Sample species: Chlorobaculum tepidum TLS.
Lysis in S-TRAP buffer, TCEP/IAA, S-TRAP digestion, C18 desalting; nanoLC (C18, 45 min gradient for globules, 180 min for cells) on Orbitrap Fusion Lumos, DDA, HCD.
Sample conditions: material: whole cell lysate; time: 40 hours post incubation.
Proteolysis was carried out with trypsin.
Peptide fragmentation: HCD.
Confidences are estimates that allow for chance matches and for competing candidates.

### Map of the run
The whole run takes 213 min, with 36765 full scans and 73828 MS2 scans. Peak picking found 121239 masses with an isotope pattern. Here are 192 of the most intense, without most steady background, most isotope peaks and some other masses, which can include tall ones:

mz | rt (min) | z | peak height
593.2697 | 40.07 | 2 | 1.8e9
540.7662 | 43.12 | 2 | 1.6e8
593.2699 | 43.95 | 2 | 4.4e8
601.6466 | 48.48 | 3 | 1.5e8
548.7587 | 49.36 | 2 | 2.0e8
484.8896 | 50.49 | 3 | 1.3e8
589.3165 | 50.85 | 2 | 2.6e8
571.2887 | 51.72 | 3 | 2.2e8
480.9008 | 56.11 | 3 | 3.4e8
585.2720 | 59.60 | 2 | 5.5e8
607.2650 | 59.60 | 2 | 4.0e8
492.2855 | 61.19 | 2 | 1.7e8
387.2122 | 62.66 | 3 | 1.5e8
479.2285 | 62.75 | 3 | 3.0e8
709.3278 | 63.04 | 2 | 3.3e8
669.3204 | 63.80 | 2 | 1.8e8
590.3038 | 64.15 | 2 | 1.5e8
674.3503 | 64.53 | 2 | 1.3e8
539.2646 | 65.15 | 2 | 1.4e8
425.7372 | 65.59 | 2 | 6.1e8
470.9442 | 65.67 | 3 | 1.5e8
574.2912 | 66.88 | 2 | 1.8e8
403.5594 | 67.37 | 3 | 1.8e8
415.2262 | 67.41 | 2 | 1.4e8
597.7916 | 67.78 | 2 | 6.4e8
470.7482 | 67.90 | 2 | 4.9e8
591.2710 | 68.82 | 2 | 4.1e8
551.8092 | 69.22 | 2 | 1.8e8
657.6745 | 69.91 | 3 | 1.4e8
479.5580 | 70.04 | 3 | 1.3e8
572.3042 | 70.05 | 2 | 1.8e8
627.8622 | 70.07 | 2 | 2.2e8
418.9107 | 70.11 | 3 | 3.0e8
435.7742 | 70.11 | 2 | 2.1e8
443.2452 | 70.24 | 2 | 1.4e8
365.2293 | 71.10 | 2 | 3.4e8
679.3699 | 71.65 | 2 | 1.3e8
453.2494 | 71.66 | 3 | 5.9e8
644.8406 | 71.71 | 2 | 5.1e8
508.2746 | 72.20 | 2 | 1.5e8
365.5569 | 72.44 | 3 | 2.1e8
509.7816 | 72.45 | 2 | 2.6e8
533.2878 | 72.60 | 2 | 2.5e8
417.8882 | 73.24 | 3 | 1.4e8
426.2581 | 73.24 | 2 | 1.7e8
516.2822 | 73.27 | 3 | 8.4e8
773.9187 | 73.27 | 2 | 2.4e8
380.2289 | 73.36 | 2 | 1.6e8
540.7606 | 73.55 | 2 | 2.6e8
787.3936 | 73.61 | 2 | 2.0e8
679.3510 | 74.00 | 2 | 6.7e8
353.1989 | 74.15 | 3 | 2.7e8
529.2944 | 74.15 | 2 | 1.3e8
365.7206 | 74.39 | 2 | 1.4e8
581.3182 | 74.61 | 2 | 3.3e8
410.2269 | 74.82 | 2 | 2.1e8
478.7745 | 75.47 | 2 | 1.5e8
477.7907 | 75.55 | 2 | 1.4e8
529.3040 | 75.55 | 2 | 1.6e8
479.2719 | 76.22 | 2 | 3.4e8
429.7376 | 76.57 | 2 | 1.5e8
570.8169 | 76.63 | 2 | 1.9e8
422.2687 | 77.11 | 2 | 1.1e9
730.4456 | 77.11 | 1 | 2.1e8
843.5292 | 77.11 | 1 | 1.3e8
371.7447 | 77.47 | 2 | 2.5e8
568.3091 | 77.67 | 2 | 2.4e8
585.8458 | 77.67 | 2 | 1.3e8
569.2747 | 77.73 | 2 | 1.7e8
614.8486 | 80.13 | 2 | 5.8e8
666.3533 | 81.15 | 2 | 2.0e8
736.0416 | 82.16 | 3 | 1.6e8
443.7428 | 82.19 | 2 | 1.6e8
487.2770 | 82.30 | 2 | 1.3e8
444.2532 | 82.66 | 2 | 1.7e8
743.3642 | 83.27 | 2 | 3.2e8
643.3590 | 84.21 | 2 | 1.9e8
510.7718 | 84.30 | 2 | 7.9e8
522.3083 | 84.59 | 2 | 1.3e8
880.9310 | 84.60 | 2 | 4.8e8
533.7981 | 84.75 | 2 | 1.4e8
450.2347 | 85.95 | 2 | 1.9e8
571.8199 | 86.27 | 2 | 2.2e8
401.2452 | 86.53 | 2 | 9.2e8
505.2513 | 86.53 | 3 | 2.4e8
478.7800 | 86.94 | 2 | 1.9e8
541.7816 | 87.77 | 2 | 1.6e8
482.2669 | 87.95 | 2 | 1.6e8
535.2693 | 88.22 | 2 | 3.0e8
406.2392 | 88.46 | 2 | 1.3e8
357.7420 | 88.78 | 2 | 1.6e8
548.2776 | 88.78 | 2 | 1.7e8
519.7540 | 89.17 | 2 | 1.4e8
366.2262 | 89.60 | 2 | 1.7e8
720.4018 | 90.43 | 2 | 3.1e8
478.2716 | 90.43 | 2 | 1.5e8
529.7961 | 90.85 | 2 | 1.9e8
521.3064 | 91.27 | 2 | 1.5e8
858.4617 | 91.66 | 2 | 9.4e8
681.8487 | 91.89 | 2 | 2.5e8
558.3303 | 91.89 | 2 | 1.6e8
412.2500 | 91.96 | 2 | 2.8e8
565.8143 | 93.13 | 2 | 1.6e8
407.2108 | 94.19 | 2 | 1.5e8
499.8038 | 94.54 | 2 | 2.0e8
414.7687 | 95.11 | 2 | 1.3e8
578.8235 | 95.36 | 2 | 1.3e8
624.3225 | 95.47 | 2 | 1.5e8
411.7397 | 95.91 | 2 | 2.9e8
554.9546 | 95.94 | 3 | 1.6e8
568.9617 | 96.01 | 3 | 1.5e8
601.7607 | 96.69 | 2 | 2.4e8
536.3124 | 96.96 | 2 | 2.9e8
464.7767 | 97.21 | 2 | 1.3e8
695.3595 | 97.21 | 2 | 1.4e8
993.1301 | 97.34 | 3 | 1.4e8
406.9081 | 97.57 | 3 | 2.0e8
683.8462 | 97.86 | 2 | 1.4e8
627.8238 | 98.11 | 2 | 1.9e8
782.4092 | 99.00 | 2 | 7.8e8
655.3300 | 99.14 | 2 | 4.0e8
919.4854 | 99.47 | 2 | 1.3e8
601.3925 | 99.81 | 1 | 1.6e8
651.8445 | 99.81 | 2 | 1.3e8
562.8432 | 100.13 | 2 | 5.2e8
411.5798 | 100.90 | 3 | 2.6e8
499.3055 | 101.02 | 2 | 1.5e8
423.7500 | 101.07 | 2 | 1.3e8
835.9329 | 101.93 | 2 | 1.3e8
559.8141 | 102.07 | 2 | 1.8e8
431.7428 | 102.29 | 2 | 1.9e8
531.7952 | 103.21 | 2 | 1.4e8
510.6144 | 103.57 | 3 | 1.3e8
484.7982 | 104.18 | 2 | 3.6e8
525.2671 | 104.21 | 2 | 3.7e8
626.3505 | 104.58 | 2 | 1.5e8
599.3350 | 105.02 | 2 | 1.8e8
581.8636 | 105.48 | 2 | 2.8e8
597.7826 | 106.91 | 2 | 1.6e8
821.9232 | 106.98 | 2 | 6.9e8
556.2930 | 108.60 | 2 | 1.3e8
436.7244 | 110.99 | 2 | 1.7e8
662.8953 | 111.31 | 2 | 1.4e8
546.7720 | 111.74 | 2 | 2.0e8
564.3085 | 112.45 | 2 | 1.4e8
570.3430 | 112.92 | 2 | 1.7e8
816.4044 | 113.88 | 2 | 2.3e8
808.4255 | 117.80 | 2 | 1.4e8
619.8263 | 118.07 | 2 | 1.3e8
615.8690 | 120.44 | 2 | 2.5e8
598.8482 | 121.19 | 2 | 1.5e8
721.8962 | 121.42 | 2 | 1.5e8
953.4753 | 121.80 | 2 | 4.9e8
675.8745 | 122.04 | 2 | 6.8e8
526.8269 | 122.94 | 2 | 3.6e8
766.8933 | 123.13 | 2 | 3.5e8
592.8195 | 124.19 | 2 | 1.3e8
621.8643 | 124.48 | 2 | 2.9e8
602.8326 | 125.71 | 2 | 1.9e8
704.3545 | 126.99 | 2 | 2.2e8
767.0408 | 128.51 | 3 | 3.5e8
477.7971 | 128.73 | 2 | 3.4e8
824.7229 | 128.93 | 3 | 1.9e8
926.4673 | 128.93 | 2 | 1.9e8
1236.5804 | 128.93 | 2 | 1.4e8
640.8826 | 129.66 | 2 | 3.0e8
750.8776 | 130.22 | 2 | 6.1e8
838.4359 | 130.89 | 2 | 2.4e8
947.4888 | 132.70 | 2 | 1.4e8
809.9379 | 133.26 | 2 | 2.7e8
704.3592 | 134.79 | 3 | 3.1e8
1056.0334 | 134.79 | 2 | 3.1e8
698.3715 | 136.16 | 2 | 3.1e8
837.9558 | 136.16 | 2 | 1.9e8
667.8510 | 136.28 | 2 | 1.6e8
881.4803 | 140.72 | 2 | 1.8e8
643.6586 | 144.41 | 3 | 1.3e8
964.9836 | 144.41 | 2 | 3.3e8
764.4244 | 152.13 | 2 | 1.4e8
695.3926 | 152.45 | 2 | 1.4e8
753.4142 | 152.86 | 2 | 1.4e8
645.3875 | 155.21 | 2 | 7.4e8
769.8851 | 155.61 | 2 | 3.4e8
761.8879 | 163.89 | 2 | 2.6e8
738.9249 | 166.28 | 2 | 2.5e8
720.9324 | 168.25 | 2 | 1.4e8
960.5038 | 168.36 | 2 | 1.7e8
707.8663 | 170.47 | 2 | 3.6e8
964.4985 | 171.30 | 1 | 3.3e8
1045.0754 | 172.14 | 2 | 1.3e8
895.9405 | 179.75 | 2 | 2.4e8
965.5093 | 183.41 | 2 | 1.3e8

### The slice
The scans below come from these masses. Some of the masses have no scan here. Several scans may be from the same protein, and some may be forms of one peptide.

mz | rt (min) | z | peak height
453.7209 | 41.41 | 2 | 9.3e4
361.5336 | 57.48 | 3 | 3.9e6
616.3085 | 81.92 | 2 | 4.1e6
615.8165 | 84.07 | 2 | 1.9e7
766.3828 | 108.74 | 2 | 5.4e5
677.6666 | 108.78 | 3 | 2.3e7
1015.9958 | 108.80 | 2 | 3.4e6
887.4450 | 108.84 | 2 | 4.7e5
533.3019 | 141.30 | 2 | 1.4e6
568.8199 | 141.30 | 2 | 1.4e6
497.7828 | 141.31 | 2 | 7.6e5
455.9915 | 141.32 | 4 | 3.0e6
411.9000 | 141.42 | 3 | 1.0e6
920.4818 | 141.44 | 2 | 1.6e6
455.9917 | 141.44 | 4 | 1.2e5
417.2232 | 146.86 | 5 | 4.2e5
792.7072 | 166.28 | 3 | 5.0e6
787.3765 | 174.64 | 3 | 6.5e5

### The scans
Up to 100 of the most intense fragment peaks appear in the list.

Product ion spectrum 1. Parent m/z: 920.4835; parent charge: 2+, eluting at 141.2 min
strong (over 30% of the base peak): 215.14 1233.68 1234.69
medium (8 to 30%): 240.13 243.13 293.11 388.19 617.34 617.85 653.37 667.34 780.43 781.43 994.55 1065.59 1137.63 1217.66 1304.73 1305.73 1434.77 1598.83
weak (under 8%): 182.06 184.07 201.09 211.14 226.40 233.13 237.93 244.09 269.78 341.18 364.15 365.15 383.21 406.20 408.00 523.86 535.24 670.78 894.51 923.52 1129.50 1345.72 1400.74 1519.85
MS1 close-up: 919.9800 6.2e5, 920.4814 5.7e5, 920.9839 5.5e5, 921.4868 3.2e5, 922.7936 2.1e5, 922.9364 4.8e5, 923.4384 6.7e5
Assignments: [(383.21, "y3"), (667.34, "y5"), (780.43, "y6"), (994.55, "y8"), (1065.59, "y9"), (1233.68, "y11"), (617.34, "y11²⁺"), (1304.73, "y12"), (243.13, "b2"), (406.20, "b3"), (535.24, "b4"), (388.19, "b3-H2O"), (215.14, "a2"), (240.13, "internal APA"), (341.18, "internal PAAT"), (364.15, "internal YEA"), (617.85, "y11²⁺+i"), (781.43, "y6+i"), (1234.69, "y11+i"), (1305.73, "y12+i")]
Candidate peptides:
  EIYEAPAATILHFAHR isolated at M+1 [confident, 99%]
Protein: Argininosuccinate synthase (argG, Q8KDE0)

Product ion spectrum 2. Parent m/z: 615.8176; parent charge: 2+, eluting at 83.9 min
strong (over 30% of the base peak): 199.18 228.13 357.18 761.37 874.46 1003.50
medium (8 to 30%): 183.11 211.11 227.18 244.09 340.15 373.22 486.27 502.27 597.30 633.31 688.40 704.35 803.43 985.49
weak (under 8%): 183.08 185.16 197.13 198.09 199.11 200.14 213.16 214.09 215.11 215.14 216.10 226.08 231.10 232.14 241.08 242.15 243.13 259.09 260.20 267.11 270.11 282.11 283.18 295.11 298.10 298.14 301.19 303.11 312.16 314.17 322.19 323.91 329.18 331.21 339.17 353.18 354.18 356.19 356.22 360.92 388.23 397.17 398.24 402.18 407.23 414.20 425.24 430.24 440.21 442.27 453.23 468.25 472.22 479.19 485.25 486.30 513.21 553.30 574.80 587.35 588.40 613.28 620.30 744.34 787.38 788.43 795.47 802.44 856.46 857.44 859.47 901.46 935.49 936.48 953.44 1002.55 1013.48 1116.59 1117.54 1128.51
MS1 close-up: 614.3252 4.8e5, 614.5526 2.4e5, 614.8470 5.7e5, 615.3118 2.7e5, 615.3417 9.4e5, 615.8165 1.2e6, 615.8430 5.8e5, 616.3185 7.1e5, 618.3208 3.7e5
Assignments: [(232.14, "y2"), (331.21, "y3"), (388.23, "y4"), (502.27, "y5"), (633.31, "y6"), (704.35, "y7"), (761.37, "y8"), (874.46, "y9"), (1003.50, "y10"), (1117.54, "y11"), (228.13, "b2"), (357.18, "b3"), (215.11, "y2-NH3"), (485.25, "y5-NH3"), (744.34, "y8-NH3"), (857.44, "y9-NH3"), (985.49, "y10-H2O"), (211.11, "b2-NH3"), (339.17, "b3-H2O"), (340.15, "b3-NH3"), (453.23, "b4-NH3"), (200.14, "a2"), (329.18, "a3"), (215.14, "internal EL-CO"), (216.10, "internal NE-CO"), (226.08, "internal NE-H2O"), (242.15, "internal LGA"), (243.13, "internal EL"), (244.09, "internal NE"), (303.11, "internal MNG"), (402.18, "internal MNGV"), (414.20, "internal NELG")]
Candidate peptides:
  LNELGAMNGVGR [confident, 99%]
Protein: Argininosuccinate synthase (argG, Q8KDE0)
Probably mixed in: LIEANTTIPTR [z=2] - b2 227.18, b3 356.22, y3 373.22, y4 486.30, y5 587.35, y6 688.40, y7 802.44

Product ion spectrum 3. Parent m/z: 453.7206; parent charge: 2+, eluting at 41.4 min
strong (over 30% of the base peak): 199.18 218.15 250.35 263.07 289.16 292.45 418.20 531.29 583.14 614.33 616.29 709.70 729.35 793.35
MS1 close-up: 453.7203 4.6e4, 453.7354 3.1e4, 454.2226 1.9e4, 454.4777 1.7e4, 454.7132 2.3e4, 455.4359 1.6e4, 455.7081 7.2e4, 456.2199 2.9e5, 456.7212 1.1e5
Assignments: [(289.16, "y2"), (418.20, "y3"), (531.29, "y4"), (793.35, "y6"), (614.33, "y5-CH4SO"), (729.35, "y6-CH4SO")]
Candidate peptides:
  LDM[Oxidation]IENR [confident, 99%]
Protein: Argininosuccinate synthase (argG, Q8KDE0)

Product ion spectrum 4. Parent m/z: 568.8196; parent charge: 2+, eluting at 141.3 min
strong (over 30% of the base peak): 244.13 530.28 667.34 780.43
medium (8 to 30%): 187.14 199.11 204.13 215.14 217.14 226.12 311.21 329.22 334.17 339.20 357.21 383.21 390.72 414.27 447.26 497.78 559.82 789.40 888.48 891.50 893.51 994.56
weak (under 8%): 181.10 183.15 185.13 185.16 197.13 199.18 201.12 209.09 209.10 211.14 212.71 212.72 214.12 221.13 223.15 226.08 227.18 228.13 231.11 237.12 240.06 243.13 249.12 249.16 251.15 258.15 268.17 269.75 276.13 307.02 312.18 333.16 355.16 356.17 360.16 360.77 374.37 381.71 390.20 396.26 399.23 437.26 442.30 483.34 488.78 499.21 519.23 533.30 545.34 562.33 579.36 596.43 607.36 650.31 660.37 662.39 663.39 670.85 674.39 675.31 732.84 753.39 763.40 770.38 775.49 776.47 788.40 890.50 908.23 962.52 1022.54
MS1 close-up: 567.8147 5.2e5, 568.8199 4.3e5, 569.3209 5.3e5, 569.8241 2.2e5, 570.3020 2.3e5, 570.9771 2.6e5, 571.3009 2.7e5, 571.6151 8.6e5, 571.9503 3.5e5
Assignments: [(312.18, "y2"), (383.21, "y3"), (530.28, "y4"), (667.34, "y5"), (334.17, "y5²⁺"), (780.43, "y6"), (390.72, "y6²⁺"), (893.51, "y7"), (447.26, "y7²⁺"), (994.56, "y8"), (497.78, "y8²⁺"), (533.30, "y9²⁺"), (244.13, "b3"), (357.21, "b4"), (607.36, "b6"), (962.52, "b9"), (650.31, "y5-NH3"), (763.40, "y6-NH3"), (488.78, "y8-H2O²⁺"), (226.12, "b3-H2O"), (339.20, "b4-H2O"), (329.22, "a4"), (579.36, "a6"), (559.82, "parent-H2O²⁺"), (187.14, "internal TI-CO"), (197.13, "internal TI-H2O"), (199.18, "internal IL-CO"), (209.10, "internal AH"), (215.14, "internal TI"), (223.15, "internal LH-CO"), (227.18, "internal IL"), (251.15, "internal LH"), (356.17, "internal HFA")]
Candidate peptides:
  AATILHFAHR [confident, 99%]
Protein: Argininosuccinate synthase (argG, Q8KDE0)

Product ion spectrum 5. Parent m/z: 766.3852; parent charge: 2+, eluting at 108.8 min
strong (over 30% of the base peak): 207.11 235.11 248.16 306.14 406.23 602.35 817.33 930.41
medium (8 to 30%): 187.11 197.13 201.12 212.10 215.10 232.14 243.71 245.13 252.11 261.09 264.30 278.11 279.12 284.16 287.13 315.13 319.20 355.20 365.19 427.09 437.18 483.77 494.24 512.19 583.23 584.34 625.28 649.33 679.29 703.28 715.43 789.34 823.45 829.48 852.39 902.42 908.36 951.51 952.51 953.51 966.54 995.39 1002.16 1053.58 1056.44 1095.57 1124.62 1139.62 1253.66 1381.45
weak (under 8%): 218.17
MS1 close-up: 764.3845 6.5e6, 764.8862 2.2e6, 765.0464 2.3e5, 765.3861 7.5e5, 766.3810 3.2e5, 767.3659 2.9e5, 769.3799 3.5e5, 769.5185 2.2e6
Assignments: [(248.16, "y2"), (319.20, "y3"), (406.23, "y4"), (602.35, "y6"), (715.43, "y7"), (829.48, "y8"), (966.54, "y9"), (483.77, "y9²⁺"), (1095.57, "y10"), (649.33, "y12²⁺"), (235.11, "b2"), (306.14, "b3"), (437.18, "b4"), (703.28, "b6"), (817.33, "b7"), (930.41, "b8"), (584.34, "y6-H2O"), (207.11, "a2"), (902.42, "a8"), (187.11, "internal VS"), (197.13, "internal PV"), (252.11, "internal HN"), (284.16, "internal PVS"), (365.19, "internal HNI"), (494.24, "internal EHNI"), (512.19, "internal MEHN")]
Candidate peptides:
  AYAMEHNIPVSATK [confident, 99%]
Protein: Argininosuccinate synthase (argG, Q8KDE0)

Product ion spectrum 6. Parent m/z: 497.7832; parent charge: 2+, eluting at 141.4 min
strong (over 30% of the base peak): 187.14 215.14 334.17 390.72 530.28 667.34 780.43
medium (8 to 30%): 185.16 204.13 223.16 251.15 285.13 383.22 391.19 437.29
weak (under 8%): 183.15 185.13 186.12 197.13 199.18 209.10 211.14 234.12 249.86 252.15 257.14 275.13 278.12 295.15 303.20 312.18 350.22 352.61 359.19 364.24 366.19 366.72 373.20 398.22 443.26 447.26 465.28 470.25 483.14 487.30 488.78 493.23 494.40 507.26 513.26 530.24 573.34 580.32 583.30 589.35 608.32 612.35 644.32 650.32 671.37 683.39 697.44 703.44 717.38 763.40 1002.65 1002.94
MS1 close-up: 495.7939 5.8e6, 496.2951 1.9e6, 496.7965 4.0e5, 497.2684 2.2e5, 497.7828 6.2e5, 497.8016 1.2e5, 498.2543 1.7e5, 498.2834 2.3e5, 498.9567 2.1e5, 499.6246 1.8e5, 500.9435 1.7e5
Relative to scan 4, the neutral mass is about 142.07 Da lighter. The two peak together, so the shorter may have broken off the longer in the ion source. The peaks in common include that scan's y2, y3, y4, y5, y5²⁺, y6, y6²⁺ and y7²⁺. Moved by the same mass: that scan's b4 to 215.14 (b2 here).
Assignments: [(312.18, "y2"), (383.22, "y3"), (530.28, "y4"), (667.34, "y5"), (334.17, "y5²⁺"), (780.43, "y6"), (390.72, "y6²⁺"), (447.26, "y7²⁺"), (215.14, "b2"), (612.35, "b5"), (683.39, "b6"), (295.15, "y2-NH3"), (366.19, "y3-NH3"), (513.26, "y4-NH3"), (650.32, "y5-NH3"), (763.40, "y6-NH3"), (197.13, "b2-H2O"), (187.14, "a2"), (488.78, "parent-H2O²⁺"), (209.10, "internal AH"), (223.16, "internal LH-CO"), (251.15, "internal LH"), (257.14, "internal HF-CO"), (285.13, "internal HF"), (364.24, "internal ILH"), (398.22, "internal LHF"), (493.23, "internal HFAH")]
Candidate peptides:
  TILHFAHR [confident, 99%]
Protein: Argininosuccinate synthase (argG, Q8KDE0)

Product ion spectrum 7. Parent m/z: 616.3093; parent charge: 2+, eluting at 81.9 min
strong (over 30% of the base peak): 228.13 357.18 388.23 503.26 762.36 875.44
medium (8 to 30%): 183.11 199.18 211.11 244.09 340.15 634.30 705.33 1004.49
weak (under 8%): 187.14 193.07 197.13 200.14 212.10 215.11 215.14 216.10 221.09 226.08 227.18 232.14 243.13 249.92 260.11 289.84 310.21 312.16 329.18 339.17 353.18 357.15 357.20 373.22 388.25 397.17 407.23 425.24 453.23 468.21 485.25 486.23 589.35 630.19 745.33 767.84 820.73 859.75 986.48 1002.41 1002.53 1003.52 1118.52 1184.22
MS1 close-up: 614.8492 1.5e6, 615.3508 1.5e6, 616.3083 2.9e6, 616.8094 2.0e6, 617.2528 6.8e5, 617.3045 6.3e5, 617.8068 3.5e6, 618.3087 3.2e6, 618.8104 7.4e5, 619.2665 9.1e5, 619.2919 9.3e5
Compared with scan 2, this peptide measures about 0.98 Da heavier. Recurring here: scan 2's b2, b3, y2 and y4. Moved by the same mass: that scan's y5 to 503.26, y6 to 634.30, y7 to 705.33, y8 to 762.36, y9 to 875.44.
Assignments: [(232.14, "y2"), (388.23, "y4"), (503.26, "y5"), (634.30, "y6"), (705.33, "y7"), (762.36, "y8"), (875.44, "y9"), (1004.49, "y10"), (1118.52, "y11"), (228.13, "b2"), (357.18, "b3"), (215.11, "y2-NH3"), (486.23, "y5-NH3"), (745.33, "y8-NH3"), (211.11, "b2-NH3"), (339.17, "b3-H2O"), (340.15, "b3-NH3"), (453.23, "b4-NH3"), (200.14, "a2"), (329.18, "a3"), (215.14, "internal EL-CO"), (216.10, "internal NE-CO"), (226.08, "internal NE-H2O"), (243.13, "internal EL"), (244.09, "internal NE"), (260.11, "internal GAM")]
Candidate peptides:
  LNELGAMN[Deamidated]GVGR [confident, 99%]
Protein: Argininosuccinate synthase (argG, Q8KDE0)

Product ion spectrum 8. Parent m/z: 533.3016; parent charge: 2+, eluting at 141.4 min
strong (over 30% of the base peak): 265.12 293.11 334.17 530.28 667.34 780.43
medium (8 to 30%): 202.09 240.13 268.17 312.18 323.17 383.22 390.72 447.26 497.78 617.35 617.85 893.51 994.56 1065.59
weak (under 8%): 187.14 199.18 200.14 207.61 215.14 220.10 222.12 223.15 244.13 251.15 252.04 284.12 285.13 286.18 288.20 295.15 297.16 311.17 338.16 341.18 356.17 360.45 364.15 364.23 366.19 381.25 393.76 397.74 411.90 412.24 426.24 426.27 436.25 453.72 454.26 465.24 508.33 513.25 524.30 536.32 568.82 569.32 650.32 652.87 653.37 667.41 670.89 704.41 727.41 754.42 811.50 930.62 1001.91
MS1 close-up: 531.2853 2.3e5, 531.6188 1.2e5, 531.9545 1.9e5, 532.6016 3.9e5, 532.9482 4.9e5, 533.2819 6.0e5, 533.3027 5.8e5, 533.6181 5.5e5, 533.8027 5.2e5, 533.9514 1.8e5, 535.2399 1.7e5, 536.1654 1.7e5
Relative to scan 4, this peptide measures about 71.04 Da lighter. The two peak together, so the shorter may have broken off the longer in the ion source. Shared peaks include that scan's y5, y5²⁺, y6, y6²⁺, y7, y7²⁺, y8 and y8²⁺. Moved by the same mass: that scan's b4 to 286.18 (b3 here), b6 to 536.32 (b5 here).
Assignments: [(312.18, "y2"), (383.22, "y3"), (530.28, "y4"), (667.34, "y5"), (334.17, "y5²⁺"), (780.43, "y6"), (390.72, "y6²⁺"), (893.51, "y7"), (447.26, "y7²⁺"), (994.56, "y8"), (497.78, "y8²⁺"), (286.18, "b3"), (536.32, "b5"), (754.42, "b7"), (295.15, "y2-NH3"), (366.19, "y3-NH3"), (513.25, "y4-NH3"), (650.32, "y5-NH3"), (268.17, "b3-H2O"), (381.25, "b4-H2O"), (508.33, "a5"), (524.30, "parent-H2O²⁺"), (1065.59, "parent"), (187.14, "internal TI-CO"), (215.14, "internal TI"), (223.15, "internal LH-CO"), (251.15, "internal LH"), (285.13, "internal HF"), (356.17, "internal HFA"), (364.23, "internal ILH")]
Candidate peptides:
  ATILHFAHR [confident, 99%]
Protein: Argininosuccinate synthase (argG, Q8KDE0)

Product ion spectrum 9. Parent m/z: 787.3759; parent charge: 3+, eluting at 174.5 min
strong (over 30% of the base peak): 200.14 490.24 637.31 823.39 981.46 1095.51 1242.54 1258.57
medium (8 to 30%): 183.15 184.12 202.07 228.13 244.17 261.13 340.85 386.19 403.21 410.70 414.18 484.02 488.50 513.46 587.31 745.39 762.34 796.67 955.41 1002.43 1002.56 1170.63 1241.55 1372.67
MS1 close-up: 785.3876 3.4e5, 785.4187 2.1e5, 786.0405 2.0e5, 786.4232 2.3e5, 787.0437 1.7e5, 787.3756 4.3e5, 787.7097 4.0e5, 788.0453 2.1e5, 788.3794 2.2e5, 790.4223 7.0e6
Assignments: [(403.21, "y3"), (490.24, "y4"), (637.31, "y5"), (823.39, "y6"), (981.46, "y8"), (1095.51, "y9"), (1258.57, "y10"), (228.13, "b2"), (762.34, "b7"), (386.19, "y3-NH3"), (1241.55, "y10-NH3"), (200.14, "a2")]
Candidate peptides:
  NIGQDYANLIYNGTWFSPMR [probable, 90%]
Protein: Argininosuccinate synthase (argG, Q8KDE0)

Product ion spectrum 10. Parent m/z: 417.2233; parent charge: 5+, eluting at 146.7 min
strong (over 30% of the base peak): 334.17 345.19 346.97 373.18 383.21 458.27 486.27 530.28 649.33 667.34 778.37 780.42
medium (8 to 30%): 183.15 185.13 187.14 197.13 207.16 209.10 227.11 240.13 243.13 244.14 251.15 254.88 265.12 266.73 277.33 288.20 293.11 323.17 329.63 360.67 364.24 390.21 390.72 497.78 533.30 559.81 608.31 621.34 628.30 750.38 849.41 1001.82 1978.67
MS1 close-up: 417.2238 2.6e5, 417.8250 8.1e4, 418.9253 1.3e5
Compared with scan 4, the neutral mass is about 945.46 Da heavier. Shared peaks include scan 4's y3, y4, y5, y5²⁺, y6, y6²⁺, y8²⁺ and y9²⁺.
Assignments: [(383.21, "y3"), (530.28, "y4"), (667.34, "y5"), (334.17, "y5²⁺"), (780.42, "y6"), (390.72, "y6²⁺"), (497.78, "y8²⁺"), (533.30, "y9²⁺"), (244.14, "b2"), (373.18, "b3"), (486.27, "b4"), (649.33, "b5"), (778.37, "b6"), (849.41, "b7"), (559.81, "y10-H2O²⁺"), (227.11, "b2-NH3"), (345.19, "a3"), (458.27, "a4"), (621.34, "a5"), (750.38, "a6"), (209.10, "internal AH"), (240.13, "internal APA"), (243.13, "internal EI"), (251.15, "internal LH"), (265.12, "internal YE-CO"), (293.11, "internal YE")]
Candidate peptides:
  SREIYEAPAATILHFAHR [confident, 99%]
Protein: Argininosuccinate synthase (argG, Q8KDE0)

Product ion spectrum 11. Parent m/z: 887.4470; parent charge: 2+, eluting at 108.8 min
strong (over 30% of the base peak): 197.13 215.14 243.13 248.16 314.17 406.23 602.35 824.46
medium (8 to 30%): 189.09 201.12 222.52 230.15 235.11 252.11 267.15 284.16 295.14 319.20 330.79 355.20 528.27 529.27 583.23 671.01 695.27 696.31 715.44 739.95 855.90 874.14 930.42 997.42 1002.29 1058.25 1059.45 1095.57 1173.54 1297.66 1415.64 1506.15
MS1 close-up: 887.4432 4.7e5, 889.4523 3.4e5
Against scan 5, this peptide measures about 242.12 Da heavier. Shared peaks include that scan's y2, y3, y4, y6 and y7. Shifted by that mass: that scan's b7 to 1059.45 (b9 here).
Assignments: [(248.16, "y2"), (319.20, "y3"), (406.23, "y4"), (602.35, "y6"), (715.44, "y7"), (1297.66, "y12"), (243.13, "b2"), (314.17, "b3"), (1059.45, "b9"), (230.15, "y2-H2O"), (215.14, "a2"), (197.13, "internal PV"), (235.11, "internal AY"), (252.11, "internal HN"), (284.16, "internal PVS"), (355.20, "internal PVSA")]
Candidate peptides:
  EIAYAMEHNIPVSATK [confident, 99%]
Protein: Argininosuccinate synthase (argG, Q8KDE0)

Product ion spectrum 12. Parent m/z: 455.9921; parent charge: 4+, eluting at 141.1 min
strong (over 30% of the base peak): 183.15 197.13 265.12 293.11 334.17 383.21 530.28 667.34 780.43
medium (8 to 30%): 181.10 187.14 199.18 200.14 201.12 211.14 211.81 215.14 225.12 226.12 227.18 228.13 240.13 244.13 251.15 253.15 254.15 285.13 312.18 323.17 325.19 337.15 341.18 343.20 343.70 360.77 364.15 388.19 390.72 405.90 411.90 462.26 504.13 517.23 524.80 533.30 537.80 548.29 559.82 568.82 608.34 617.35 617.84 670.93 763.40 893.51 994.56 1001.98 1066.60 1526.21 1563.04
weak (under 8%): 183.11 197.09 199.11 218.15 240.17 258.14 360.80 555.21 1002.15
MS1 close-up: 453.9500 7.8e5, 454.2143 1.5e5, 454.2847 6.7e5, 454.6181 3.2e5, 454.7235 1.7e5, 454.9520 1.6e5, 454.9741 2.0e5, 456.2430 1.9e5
Relative to scan 10, this peptide measures about 261.14 Da lighter. The peaks in common include scan 10's y3, y4, y5, y5²⁺, y6, y6²⁺ and y9²⁺. Shifted by that mass: scan 10's b4 to 225.12 (b2 here), b5 to 388.19 (b3 here), b6 to 517.23 (b4 here).
Assignments: [(312.18, "y2"), (383.21, "y3"), (530.28, "y4"), (667.34, "y5"), (334.17, "y5²⁺"), (780.43, "y6"), (390.72, "y6²⁺"), (893.51, "y7"), (994.56, "y8"), (533.30, "y9²⁺"), (568.82, "y10²⁺"), (617.35, "y11²⁺"), (411.90, "y11³⁺"), (225.12, "b2"), (388.19, "b3"), (517.23, "b4"), (763.40, "y6-NH3"), (559.82, "y10-H2O²⁺"), (608.34, "y11-H2O²⁺"), (197.13, "a2"), (187.14, "internal TI-CO"), (199.18, "internal IL-CO"), (215.14, "internal TI"), (226.12, "internal AAT-H2O"), (227.18, "internal IL"), (240.13, "internal APA"), (244.13, "internal AAT"), (251.15, "internal LH"), (265.12, "internal YE-CO"), (285.13, "internal HF"), (293.11, "internal YE"), (341.18, "internal PAAT"), (364.15, "internal YEA"), (617.84, "y11²⁺+i")]
Candidate peptides:
  [Glu->pyro-Glu]-EIYEAPAATILHFAHR [likely, 70%]
Protein: Argininosuccinate synthase (argG, Q8KDE0), if the peptide is right

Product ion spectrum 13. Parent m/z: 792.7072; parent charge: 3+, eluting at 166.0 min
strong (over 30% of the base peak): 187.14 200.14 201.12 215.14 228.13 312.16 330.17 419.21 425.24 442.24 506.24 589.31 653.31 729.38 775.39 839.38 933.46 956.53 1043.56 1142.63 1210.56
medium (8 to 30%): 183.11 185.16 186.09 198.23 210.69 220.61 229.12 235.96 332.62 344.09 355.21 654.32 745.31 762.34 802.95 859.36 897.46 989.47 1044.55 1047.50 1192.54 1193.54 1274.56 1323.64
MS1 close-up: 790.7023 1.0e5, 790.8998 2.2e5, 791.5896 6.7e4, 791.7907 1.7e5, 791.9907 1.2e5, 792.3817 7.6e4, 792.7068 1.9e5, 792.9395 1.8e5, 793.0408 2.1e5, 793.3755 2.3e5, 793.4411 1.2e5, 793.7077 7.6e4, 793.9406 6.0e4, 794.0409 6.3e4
Relative to scan 9, this peptide measures about 15.99 Da heavier. The peaks in common include that scan's b2 and b7. Shifted by that mass: that scan's y3 to 419.21, y4 to 506.24, y5 to 653.31, y6 to 839.38, y10 to 1274.56.
Assignments: [(419.21, "y3"), (506.24, "y4"), (653.31, "y5"), (839.38, "y6"), (1274.56, "y10"), (228.13, "b2"), (762.34, "b7"), (989.47, "b9"), (355.21, "y3-CH4SO"), (442.24, "y4-CH4SO"), (589.31, "y5-CH4SO"), (775.39, "y6-CH4SO"), (933.46, "y8-CH4SO"), (1047.50, "y9-CH4SO"), (1210.56, "y10-CH4SO"), (1323.64, "y11-CH4SO"), (745.31, "b7-NH3"), (859.36, "b8-NH3"), (200.14, "a2")]
Candidate peptides:
  NIGQDYANLIYNGTWFSPM[Oxidation]R [probable, 90%]
Protein: Argininosuccinate synthase (argG, Q8KDE0)

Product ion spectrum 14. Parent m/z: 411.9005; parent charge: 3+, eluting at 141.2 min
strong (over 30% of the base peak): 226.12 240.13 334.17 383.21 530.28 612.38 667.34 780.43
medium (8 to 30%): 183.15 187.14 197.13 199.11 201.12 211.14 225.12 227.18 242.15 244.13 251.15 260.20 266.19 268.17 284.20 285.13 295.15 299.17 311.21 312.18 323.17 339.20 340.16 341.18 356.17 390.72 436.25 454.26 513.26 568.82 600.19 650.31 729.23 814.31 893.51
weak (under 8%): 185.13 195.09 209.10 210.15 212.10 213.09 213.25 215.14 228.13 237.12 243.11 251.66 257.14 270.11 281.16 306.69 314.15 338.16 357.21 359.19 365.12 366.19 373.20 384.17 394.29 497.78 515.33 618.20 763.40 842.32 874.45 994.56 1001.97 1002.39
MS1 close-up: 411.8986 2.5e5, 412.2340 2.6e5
Against scan 4, the neutral mass is about 97.06 Da heavier. Shared peaks include scan 4's y4, y5, y5²⁺, y6, y6²⁺, y7, y8 and y8²⁺. Moved by the same mass: scan 4's b3 to 341.18 (b4 here), b4 to 454.26 (b5 here).
Assignments: [(312.18, "y2"), (383.21, "y3"), (530.28, "y4"), (667.34, "y5"), (334.17, "y5²⁺"), (780.43, "y6"), (390.72, "y6²⁺"), (893.51, "y7"), (994.56, "y8"), (497.78, "y8²⁺"), (568.82, "y10²⁺"), (240.13, "b3"), (341.18, "b4"), (454.26, "b5"), (295.15, "y2-NH3"), (366.19, "y3-NH3"), (513.26, "y4-NH3"), (650.31, "y5-NH3"), (763.40, "y6-NH3"), (323.17, "b4-H2O"), (436.25, "b5-H2O"), (187.14, "internal TI-CO"), (197.13, "internal TI-H2O"), (209.10, "internal AH"), (215.14, "internal TI"), (226.12, "internal AAT-H2O"), (227.18, "internal IL"), (244.13, "internal AAT"), (251.15, "internal LH"), (257.14, "internal HF-CO"), (285.13, "internal HF"), (356.17, "internal HFA"), (357.21, "internal AATI")]
Candidate peptides:
  PAATILHFAHR [confident, 99%]
Protein: Argininosuccinate synthase (argG, Q8KDE0)

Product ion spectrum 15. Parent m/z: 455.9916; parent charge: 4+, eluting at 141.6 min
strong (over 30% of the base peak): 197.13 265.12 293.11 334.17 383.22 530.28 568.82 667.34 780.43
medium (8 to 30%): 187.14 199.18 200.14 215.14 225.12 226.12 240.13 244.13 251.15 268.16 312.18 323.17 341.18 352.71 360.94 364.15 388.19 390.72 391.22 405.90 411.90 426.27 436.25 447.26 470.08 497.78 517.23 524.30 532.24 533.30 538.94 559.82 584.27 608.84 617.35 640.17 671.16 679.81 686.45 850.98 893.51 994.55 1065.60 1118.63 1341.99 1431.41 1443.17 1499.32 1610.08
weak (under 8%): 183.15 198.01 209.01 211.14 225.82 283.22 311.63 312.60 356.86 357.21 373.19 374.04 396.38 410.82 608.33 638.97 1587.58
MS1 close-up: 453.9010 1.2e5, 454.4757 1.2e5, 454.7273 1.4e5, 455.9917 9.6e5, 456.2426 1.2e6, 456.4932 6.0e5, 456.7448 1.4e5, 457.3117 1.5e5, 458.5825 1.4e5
Relative to scan 10, the neutral mass is about 261.14 Da lighter. Recurring here: scan 10's y3, y4, y5, y5²⁺, y6, y6²⁺, y8²⁺ and y9²⁺. Moved by the same mass: that scan's b4 to 225.12 (b2 here), b5 to 388.19 (b3 here), b6 to 517.23 (b4 here).
Assignments: [(312.18, "y2"), (383.22, "y3"), (530.28, "y4"), (667.34, "y5"), (334.17, "y5²⁺"), (780.43, "y6"), (390.72, "y6²⁺"), (893.51, "y7"), (447.26, "y7²⁺"), (994.55, "y8"), (497.78, "y8²⁺"), (1065.60, "y9"), (533.30, "y9²⁺"), (568.82, "y10²⁺"), (617.35, "y11²⁺"), (411.90, "y11³⁺"), (225.12, "b2"), (388.19, "b3"), (517.23, "b4"), (524.30, "y9-H2O²⁺"), (1118.63, "y10-H2O"), (559.82, "y10-H2O²⁺"), (197.13, "a2"), (187.14, "internal TI-CO"), (215.14, "internal TI"), (226.12, "internal AAT-H2O"), (240.13, "internal APA"), (244.13, "internal AAT"), (251.15, "internal LH"), (265.12, "internal YE-CO"), (293.11, "internal YE"), (341.18, "internal PAAT"), (357.21, "internal AATI"), (364.15, "internal YEA")]
Candidate peptides:
  [Glu->pyro-Glu]-EIYEAPAATILHFAHR [likely, 70%]
Protein: Argininosuccinate synthase (argG, Q8KDE0), if the peptide is right

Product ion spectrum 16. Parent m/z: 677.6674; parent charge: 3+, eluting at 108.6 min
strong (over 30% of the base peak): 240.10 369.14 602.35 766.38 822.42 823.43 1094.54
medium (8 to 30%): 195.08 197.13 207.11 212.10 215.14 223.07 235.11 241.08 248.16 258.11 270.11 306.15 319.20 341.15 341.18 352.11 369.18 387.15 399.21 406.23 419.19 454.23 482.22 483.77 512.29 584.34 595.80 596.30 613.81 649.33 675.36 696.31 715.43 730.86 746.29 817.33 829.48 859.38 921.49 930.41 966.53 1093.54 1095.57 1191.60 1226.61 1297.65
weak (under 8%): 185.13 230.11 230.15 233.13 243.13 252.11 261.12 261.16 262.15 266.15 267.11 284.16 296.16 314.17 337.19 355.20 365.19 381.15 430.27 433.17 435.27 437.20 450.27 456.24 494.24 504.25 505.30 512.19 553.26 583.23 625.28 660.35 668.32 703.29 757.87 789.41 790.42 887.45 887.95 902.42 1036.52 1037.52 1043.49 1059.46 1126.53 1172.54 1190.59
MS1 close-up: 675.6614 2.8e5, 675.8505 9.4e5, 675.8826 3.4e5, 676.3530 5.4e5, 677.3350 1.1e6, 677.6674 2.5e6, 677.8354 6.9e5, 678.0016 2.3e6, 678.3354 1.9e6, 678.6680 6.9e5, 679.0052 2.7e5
Compared with scan 11, the neutral mass is about 257.10 Da heavier. Shared peaks include that scan's y2, y3, y4, y6, y7 and y12.
Assignments: [(248.16, "y2"), (319.20, "y3"), (406.23, "y4"), (505.30, "y5"), (602.35, "y6"), (715.43, "y7"), (829.48, "y8"), (966.53, "y9"), (483.77, "y9²⁺"), (1226.61, "y11"), (613.81, "y11²⁺"), (1297.65, "y12"), (649.33, "y12²⁺"), (730.86, "y13²⁺"), (766.38, "y14²⁺"), (887.45, "y16²⁺"), (258.11, "b2"), (387.15, "b3"), (230.15, "y2-H2O"), (584.34, "y6-H2O"), (757.87, "y14-NH3²⁺"), (240.10, "b2-H2O"), (241.08, "b2-NH3"), (369.14, "b3-H2O"), (482.22, "b4-H2O"), (553.26, "b5-H2O"), (230.11, "a2"), (185.13, "internal IA"), (197.13, "internal PV"), (207.11, "internal AY-CO"), (215.14, "internal EI-CO"), (235.11, "internal AY"), (243.13, "internal EI"), (252.11, "internal HN"), (266.15, "internal PVS-H2O"), (267.11, "internal EH"), (284.16, "internal PVS"), (296.16, "internal EIA-H2O"), (306.15, "internal AYA"), (314.17, "internal EIA"), (355.20, "internal PVSA"), (365.19, "internal HNI"), (381.15, "internal EHN"), (456.24, "internal PVSAT"), (494.24, "internal EHNI"), (512.19, "internal MEHN"), (887.95, "y16²⁺+i")]
Candidate peptides:
  EQEIAYAMEHNIPVSATK [confident, 99%]
Protein: Argininosuccinate synthase (argG, Q8KDE0)

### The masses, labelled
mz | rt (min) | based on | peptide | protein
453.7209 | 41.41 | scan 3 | LDM[Oxidation]IENR | argG
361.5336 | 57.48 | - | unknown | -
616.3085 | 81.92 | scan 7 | LNELGAMN[Deamidated]GVGR | argG
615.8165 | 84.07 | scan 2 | LNELGAMNGVGR | argG
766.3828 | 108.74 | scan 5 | AYAMEHNIPVSATK | argG
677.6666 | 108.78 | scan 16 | EQEIAYAMEHNIPVSATK | argG
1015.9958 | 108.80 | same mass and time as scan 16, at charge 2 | EQEIAYAMEHNIPVSATK | argG
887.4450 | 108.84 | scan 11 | EIAYAMEHNIPVSATK | argG
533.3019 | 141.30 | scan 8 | ATILHFAHR | argG
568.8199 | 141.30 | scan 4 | AATILHFAHR | argG
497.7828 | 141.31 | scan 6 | TILHFAHR | argG
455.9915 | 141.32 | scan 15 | [Glu->pyro-Glu]-EIYEAPAATILHFAHR (uncertain) | argG, if the peptide is right
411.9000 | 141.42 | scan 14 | PAATILHFAHR | argG
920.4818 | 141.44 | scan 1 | EIYEAPAATILHFAHR isolated at M+1 | argG
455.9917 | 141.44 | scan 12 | [Glu->pyro-Glu]-EIYEAPAATILHFAHR (uncertain) | argG, if the peptide is right
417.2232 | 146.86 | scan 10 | SREIYEAPAATILHFAHR | argG
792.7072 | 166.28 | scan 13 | NIGQDYANLIYNGTWFSPM[Oxidation]R | argG
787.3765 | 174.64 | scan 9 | NIGQDYANLIYNGTWFSPMR | argG

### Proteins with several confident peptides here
- Scans 1, 2, 3, 4, 5, 6, 7, 8, 9, 10, 11, 13, 14 and 16: 12 peptides of Argininosuccinate synthase (argG, Q8KDE0). These scans cover residues 155-172, 246-264, 270-287 and 304-323 of its 401 residues. Scans 12 and 15 may belong here too.